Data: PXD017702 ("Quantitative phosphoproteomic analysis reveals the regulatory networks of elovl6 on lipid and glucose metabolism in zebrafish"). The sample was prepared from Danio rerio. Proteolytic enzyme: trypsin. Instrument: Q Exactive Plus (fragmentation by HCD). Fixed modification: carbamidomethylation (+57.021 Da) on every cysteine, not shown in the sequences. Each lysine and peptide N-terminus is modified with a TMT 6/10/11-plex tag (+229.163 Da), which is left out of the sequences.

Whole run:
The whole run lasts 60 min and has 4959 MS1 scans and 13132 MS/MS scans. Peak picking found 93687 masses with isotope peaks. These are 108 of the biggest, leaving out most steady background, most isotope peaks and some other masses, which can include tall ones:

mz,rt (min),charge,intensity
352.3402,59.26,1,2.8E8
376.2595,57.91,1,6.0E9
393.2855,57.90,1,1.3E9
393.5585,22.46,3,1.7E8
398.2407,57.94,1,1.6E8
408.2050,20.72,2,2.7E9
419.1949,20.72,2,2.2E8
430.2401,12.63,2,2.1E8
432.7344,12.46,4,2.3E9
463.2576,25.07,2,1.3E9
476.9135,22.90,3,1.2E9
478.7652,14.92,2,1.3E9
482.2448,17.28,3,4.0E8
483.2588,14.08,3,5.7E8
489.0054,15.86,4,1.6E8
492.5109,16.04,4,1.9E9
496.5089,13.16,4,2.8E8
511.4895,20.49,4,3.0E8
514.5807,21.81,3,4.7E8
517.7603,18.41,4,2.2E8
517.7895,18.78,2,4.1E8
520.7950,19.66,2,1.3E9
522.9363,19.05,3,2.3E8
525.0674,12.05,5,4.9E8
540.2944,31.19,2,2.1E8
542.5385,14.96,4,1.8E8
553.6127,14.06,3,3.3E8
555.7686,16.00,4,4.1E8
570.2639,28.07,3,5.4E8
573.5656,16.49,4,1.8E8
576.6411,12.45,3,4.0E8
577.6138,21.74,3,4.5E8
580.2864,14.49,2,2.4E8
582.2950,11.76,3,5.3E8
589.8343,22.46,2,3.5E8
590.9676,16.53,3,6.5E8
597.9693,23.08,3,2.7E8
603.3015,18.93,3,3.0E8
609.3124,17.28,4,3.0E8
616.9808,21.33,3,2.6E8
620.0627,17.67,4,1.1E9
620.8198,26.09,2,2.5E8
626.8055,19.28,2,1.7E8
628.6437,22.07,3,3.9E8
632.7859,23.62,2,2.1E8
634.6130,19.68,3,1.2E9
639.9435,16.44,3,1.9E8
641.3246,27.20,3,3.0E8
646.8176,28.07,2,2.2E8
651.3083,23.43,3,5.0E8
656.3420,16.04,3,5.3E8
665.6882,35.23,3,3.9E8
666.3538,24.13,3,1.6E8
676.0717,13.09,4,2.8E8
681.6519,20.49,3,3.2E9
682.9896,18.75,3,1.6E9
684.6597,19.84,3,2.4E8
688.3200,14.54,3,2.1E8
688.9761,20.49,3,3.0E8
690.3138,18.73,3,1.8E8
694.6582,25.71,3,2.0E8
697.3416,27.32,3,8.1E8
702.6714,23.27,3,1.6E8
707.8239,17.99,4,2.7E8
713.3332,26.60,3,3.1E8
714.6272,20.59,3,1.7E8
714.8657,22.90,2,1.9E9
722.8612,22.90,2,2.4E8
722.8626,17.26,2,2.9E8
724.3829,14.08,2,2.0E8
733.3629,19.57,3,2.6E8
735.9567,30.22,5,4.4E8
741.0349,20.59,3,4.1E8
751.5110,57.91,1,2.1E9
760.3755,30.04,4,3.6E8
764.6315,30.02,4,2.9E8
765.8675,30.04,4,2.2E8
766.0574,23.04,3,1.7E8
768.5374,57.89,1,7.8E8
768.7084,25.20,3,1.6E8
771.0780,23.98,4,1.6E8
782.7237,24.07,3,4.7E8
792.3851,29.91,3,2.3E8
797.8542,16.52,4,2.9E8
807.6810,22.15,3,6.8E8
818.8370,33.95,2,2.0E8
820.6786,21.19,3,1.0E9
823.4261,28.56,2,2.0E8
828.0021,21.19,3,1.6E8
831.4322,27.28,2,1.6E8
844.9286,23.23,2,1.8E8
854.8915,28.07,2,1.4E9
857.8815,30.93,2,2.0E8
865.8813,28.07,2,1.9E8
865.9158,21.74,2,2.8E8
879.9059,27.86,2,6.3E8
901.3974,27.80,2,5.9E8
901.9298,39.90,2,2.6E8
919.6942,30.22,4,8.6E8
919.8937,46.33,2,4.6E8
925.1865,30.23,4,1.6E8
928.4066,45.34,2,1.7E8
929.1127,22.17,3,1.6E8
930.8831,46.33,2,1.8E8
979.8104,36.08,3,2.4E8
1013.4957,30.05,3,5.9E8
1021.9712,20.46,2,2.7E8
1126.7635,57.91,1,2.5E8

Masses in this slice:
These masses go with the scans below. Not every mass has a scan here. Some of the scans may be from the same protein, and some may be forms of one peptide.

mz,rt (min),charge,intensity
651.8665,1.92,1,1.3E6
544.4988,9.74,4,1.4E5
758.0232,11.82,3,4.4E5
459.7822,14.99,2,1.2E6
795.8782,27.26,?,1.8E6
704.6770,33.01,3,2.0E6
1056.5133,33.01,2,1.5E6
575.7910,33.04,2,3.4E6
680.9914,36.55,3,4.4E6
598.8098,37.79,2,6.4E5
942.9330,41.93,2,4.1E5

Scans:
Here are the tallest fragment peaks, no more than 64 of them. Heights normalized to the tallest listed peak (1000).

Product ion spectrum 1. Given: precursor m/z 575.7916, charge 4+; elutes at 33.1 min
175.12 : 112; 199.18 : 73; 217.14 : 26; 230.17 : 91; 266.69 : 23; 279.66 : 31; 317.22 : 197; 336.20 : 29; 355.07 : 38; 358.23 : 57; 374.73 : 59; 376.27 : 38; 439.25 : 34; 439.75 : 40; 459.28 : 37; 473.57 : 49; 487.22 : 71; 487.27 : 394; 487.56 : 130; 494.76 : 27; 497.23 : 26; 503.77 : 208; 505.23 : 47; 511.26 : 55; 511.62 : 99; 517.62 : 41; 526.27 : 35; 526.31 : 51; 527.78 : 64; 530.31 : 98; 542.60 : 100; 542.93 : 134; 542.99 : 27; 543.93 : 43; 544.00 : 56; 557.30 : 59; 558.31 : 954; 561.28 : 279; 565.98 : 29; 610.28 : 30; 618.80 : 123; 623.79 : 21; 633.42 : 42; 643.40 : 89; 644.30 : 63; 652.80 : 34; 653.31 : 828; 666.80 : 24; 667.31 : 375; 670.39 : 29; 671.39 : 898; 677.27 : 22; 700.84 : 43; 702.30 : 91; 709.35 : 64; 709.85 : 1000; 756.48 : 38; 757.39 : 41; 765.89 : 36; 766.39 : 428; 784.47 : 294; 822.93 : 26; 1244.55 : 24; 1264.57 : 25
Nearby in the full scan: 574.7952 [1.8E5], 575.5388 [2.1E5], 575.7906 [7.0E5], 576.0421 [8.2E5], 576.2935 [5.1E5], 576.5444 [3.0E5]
First choice: QQ(deam)ALLLS(ph)DDEEDTKR
How sure: likely, 65%
Runners-up: Q(deam)QALLLS(ph)DDEEDTKR [long shot, 25%]
Annotation for the leading candidate:
- y1, 175.12
- y2 2+, 266.69
- y3, 633.42
- y3 2+, 317.22
- y4 2+, 374.73
- y5 2+, 439.25
- y6 2+, 503.77
- y7 2+, 561.28
- y8 2+, 618.80
- y9 2+, 702.30
- y11 3+, 543.93
- b1, 358.23
- b2, 487.27
- b3, 558.31
- b4, 671.39
- b5, 784.47
- y6-H2O 2+, 494.76
- y8-NH3 2+, 610.28
- y9-H3PO4 2+, 653.31
- y10-H3PO4 2+, 709.85
- y11-H3PO4 2+, 766.39
- y12-H3PO4 2+, 822.93
- a2, 459.28
- a3, 530.31
- a4, 643.40
- a5, 756.48
- whole tag, 230.17

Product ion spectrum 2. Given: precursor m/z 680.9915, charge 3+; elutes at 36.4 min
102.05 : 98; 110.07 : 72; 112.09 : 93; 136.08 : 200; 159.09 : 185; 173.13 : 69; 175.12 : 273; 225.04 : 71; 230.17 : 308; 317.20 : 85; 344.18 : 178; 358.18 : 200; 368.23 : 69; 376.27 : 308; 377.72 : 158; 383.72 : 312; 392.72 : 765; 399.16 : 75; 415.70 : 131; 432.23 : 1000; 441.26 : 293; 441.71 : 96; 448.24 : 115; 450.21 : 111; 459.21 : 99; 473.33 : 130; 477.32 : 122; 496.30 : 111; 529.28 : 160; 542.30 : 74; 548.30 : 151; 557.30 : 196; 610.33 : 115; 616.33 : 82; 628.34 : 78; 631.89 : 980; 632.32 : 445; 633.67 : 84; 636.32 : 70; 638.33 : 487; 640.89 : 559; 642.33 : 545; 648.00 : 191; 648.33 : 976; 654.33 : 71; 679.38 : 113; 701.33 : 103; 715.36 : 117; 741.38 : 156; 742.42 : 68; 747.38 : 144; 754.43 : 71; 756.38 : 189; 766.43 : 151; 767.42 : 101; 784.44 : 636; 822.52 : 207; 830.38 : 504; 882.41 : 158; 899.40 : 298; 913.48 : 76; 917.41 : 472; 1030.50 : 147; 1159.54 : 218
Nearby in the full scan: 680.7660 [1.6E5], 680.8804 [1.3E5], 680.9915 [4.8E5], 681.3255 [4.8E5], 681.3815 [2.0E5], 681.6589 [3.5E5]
First choice: SDPWDSLEPSSS(ph)IRR
How sure: long shot, 35%
Runners-up: SDPWDSLEPSS(ph)SIRR [long shot, 30%]; SDPWDSLEPS(ph)SSIRR [long shot, 30%]
The peaks do not settle the modification site.
Annotation for the leading candidate:
- y1, 175.12
- y7, 882.41
- y7 2+, 441.71
- b1, 317.20
- b2, 432.23
- b3, 529.28
- b4, 715.36
- b5, 830.38
- b6, 917.41
- b7, 1030.50
- b8, 1159.54
- y7-H3PO4, 784.44
- y7-H3PO4 2+, 392.72
- y8-H3PO4, 913.48
- y10-H3PO4 2+, 557.30
- y13-H3PO4 2+, 756.38
- b6-H2O, 899.40
- parent-H3PO4 3+, 648.33
- int. DPW, 399.16
- imm. E, 102.05
- imm. R-NH3, 112.09
- imm. W, 159.09
- whole tag, 230.17

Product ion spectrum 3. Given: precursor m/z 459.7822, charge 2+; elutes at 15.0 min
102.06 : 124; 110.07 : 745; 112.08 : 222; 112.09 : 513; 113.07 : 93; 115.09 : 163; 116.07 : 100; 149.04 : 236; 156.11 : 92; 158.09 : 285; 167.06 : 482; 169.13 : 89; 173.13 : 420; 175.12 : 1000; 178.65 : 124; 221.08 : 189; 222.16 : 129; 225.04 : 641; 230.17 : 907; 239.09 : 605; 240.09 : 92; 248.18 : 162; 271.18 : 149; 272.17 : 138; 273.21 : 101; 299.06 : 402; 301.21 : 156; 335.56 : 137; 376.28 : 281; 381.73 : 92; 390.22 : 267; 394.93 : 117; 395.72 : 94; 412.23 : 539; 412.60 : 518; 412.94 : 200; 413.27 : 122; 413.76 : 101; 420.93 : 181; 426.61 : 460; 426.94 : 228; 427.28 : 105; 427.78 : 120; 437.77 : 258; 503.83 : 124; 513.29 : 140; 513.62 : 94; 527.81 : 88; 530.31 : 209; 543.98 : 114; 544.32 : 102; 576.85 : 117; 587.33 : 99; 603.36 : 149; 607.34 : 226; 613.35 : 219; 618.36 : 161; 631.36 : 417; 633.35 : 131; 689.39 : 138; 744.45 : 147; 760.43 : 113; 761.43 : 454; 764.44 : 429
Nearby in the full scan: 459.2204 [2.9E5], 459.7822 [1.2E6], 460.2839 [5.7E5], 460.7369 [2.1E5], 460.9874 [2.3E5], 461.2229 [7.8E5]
First choice: AAGTTLR
How sure: very likely, 95%
Annotation:
- y1, 175.12
- y6, 618.36
- b1, 301.21
- b4, 530.31
- b5, 631.36
- b6, 744.45
- y1-NH3, 158.09
- y2-NH3, 271.18
- b5-H2O, 613.35
- a1, 273.21
- a5, 603.36
- imm. R-NH3, 112.09
- whole tag, 230.17

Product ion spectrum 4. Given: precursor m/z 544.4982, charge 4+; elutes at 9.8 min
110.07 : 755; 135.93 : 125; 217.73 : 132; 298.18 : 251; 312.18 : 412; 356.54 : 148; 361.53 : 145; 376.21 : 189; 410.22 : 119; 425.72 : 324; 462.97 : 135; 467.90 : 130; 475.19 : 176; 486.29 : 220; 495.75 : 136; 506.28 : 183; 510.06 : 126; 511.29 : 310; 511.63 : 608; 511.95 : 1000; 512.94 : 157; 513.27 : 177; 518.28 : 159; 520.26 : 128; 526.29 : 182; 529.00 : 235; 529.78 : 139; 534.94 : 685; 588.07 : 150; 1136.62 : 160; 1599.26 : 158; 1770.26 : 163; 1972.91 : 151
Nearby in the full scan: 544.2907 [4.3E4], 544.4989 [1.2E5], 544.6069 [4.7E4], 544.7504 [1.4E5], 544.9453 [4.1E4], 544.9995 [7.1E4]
First choice: no confident match

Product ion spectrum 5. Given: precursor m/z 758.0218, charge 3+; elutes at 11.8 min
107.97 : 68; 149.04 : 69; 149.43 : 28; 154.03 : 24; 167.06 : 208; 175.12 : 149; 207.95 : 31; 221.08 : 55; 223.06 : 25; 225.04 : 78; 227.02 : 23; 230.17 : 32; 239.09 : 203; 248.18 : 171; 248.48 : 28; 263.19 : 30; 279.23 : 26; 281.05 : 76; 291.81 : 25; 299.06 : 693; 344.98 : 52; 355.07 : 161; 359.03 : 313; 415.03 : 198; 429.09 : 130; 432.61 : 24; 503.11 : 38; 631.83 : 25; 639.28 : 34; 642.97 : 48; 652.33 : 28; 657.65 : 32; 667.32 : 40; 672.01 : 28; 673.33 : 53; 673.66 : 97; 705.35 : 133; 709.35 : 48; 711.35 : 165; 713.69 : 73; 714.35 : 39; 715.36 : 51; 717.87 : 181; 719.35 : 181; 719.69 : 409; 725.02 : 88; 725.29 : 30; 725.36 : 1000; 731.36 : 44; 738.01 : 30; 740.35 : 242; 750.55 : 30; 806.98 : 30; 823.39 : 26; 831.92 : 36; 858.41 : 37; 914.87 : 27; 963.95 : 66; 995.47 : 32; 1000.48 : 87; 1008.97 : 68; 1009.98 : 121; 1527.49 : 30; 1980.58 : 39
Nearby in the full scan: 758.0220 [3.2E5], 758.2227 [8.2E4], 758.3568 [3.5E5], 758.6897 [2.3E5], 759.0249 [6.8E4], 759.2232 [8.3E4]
First choice: not identified

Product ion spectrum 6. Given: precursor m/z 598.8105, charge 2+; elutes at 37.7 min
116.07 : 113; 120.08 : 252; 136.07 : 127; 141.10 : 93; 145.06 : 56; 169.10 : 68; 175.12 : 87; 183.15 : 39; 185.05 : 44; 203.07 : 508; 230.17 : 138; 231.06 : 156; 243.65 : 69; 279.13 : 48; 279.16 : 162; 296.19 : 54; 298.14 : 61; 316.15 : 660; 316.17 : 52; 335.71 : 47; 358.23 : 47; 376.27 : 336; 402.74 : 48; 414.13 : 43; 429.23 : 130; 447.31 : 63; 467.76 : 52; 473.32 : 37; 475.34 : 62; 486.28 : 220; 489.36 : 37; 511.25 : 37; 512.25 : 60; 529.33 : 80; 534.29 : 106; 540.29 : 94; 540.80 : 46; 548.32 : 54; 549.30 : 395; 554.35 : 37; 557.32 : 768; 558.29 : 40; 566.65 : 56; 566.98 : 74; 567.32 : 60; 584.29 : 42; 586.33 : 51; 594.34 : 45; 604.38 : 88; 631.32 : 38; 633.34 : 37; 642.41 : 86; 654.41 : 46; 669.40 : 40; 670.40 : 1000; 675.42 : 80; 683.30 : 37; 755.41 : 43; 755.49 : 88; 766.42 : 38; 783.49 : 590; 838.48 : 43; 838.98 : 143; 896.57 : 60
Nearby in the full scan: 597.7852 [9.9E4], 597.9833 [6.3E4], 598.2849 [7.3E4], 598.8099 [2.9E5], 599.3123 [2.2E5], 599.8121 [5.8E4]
First choice: QQALLLS(ph)D
How sure: near certain, 99%
Annotation:
- y3, 414.13
- b1, 358.23
- b2, 486.28
- b3, 557.32
- b4, 670.40
- b5, 783.49
- b6, 896.57
- y2-H3PO4, 203.07
- y3-H3PO4, 316.15
- y4-H3PO4, 429.23
- a3, 529.33
- a4, 642.41
- a5, 755.49
- whole tag, 230.17

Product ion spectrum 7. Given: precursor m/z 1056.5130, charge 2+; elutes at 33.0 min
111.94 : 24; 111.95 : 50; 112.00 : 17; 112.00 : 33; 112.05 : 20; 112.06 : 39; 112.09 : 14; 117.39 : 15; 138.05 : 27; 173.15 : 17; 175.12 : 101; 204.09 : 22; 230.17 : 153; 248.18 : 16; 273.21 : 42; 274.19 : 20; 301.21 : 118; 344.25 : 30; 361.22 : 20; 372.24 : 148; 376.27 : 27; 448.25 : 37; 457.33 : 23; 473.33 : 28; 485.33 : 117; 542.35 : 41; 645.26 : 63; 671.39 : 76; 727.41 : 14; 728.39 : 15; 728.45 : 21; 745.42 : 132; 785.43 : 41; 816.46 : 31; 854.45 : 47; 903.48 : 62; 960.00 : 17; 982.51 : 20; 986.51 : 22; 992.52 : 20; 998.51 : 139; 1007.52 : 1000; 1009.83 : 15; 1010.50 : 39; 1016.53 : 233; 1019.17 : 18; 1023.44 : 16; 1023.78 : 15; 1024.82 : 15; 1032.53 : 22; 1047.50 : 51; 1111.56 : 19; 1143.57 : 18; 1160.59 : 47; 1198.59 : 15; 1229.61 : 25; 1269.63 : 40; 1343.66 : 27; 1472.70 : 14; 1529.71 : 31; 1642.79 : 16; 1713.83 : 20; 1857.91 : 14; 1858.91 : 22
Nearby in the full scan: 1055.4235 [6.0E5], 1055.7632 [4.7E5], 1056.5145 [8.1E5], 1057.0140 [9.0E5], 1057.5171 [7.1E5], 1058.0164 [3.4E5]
First choice: AALGENS(ph)QESAPSLSSVR
How sure: near certain, 99%
Annotation:
- y1, 175.12
- y2, 274.19
- y3, 361.22
- y4, 448.25
- y7, 745.42
- y8, 816.46
- y9, 903.48
- y10, 1032.53
- y11, 1160.59
- b1, 301.21
- b2, 372.24
- b3, 485.33
- b4, 542.35
- b5, 671.39
- b6, 785.43
- y7-H2O, 727.41
- y7-NH3, 728.39
- y11-NH3, 1143.57
- y12-H3PO4, 1229.61
- y13-H3PO4, 1343.66
- y14-H3PO4, 1472.70
- y15-H3PO4, 1529.71
- y16-H3PO4, 1642.79
- y17-H3PO4, 1713.83
- b7-H3PO4, 854.45
- b8-H3PO4, 982.51
- b9-H3PO4, 1111.56
- b10-H3PO4, 1198.59
- b11-H3PO4, 1269.63
- a1, 273.21
- a2, 344.25
- a3, 457.33
- parent-H3PO4 2+, 1007.52
- parent-H2O 2+, 1047.50
- imm. R-NH3, 112.09
- whole tag, 230.17

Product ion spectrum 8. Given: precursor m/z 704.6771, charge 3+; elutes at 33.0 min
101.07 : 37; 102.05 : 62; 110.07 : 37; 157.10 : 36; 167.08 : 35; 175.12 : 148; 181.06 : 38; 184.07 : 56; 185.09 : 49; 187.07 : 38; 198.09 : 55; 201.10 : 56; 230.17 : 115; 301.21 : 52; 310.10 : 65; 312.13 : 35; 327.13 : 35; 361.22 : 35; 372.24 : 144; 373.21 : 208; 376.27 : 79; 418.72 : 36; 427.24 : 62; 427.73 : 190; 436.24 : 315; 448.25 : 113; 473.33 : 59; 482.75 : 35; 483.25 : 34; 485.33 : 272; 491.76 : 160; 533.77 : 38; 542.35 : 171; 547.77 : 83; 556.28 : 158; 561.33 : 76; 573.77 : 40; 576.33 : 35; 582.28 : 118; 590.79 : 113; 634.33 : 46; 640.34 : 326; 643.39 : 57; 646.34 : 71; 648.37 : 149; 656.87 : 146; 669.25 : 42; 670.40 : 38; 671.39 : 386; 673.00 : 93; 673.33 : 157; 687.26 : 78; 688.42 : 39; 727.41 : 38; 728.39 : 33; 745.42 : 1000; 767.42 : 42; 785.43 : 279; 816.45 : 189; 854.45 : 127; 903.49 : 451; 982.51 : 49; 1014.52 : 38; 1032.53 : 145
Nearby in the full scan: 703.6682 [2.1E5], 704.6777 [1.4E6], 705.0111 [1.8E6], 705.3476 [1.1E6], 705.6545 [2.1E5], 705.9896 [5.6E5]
The same neutral mass as scan 7, at another charge and at about the same time. The peaks in common include that scan's b6, y1, y3, y4, y7, y8, y9 and y10.
First choice: AALGENS(ph)QESAPSLSSVR
How sure: near certain, 99%
Annotation:
- y1, 175.12
- y3, 361.22
- y4, 448.25
- y5, 561.33
- y6, 648.37
- y7, 745.42
- y7 2+, 373.21
- y8, 816.45
- y9, 903.49
- y10, 1032.53
- b1, 301.21
- b2, 372.24
- b3, 485.33
- b4, 542.35
- b5, 671.39
- b6, 785.43
- y7-H2O, 727.41
- y7-NH3, 728.39
- y10-H2O, 1014.52
- b6-H2O, 767.42
- b7-H3PO4, 854.45
- b8-H3PO4, 982.51
- a5, 643.39
- int. PS-CO, 157.10
- int. PS-H2O, 167.08
- int. PS, 185.09
- int. GE, 187.07
- imm. Q, 101.07
- imm. E, 102.05
- whole tag, 230.17

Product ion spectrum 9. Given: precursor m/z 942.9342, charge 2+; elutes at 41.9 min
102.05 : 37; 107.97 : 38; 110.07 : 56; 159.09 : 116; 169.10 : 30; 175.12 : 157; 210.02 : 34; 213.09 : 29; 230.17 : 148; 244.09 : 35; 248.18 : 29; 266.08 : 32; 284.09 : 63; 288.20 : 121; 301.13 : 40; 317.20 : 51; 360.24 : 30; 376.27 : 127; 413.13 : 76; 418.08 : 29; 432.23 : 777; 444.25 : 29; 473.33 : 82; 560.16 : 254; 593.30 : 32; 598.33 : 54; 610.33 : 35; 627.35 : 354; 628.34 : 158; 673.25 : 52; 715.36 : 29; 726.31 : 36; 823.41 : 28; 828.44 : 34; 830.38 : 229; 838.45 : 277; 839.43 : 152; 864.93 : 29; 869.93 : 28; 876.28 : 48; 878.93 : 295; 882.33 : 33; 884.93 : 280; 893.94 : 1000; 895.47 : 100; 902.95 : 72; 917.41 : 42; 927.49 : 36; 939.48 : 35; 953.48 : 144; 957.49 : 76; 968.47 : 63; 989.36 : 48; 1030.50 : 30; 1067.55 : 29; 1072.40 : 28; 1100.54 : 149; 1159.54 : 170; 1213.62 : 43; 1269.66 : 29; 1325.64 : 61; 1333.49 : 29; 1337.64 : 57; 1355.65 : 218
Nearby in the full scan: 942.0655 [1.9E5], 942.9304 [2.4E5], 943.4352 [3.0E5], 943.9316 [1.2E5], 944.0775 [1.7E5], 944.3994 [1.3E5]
First choice: SDPWDSLEPSSS(ph)IR
How sure: toss-up, 60%
Runners-up: SDPWDSLEPSS(ph)SIR [long shot, 25%]; SDPWDSLEPS(ph)SSIR [long shot, 10%]
The peaks do not settle the modification site.
Annotation for the leading candidate:
- y1, 175.12
- y2, 288.20
- y6, 726.31
- b1, 317.20
- b2, 432.23
- b4, 715.36
- b5, 830.38
- b6, 917.41
- b7, 1030.50
- b8, 1159.54
- y4-H3PO4, 444.25
- y6-H3PO4, 628.34
- y9-H3PO4, 957.49
- y12-H3PO4, 1355.65
- parent-H3PO4 2+, 893.94
- int. DP, 213.09
- imm. E, 102.05
- imm. W, 159.09
- whole tag, 230.17

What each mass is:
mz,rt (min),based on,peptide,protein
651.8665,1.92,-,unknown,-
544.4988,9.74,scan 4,unknown,-
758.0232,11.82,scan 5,unknown,-
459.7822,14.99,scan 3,AAGTTLR,eif3c
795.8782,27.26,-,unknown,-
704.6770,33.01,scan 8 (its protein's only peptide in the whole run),AALGENS(ph)QESAPSLSSVR,ercc5 (rests on one peptide)
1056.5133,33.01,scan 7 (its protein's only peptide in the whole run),AALGENS(ph)QESAPSLSSVR,ercc5 (rests on one peptide)
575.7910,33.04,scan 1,QQ(deam)ALLLS(ph)DDEEDTKR (uncertain),eif3c
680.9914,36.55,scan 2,SDPWDSLEPSSS(ph)IRR (site uncertain),epn3a
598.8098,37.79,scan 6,QQALLLS(ph)D,eif3c
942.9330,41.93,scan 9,SDPWDSLEPSSS(ph)IR (site uncertain),epn3a

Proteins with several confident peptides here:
- Scans 1, 3 and 6: 3 peptides of Eukaryotic translation initiation factor 3 subunit C (eif3c, Q6PFQ2). These scans cover residues 26-47 of its 926 residues.
- Scans 2 and 9: 2 peptides of Epsin-3 isoform X1 (epn3a, A0AC58J3P7). These scans cover residues 378-392 of its 645 residues.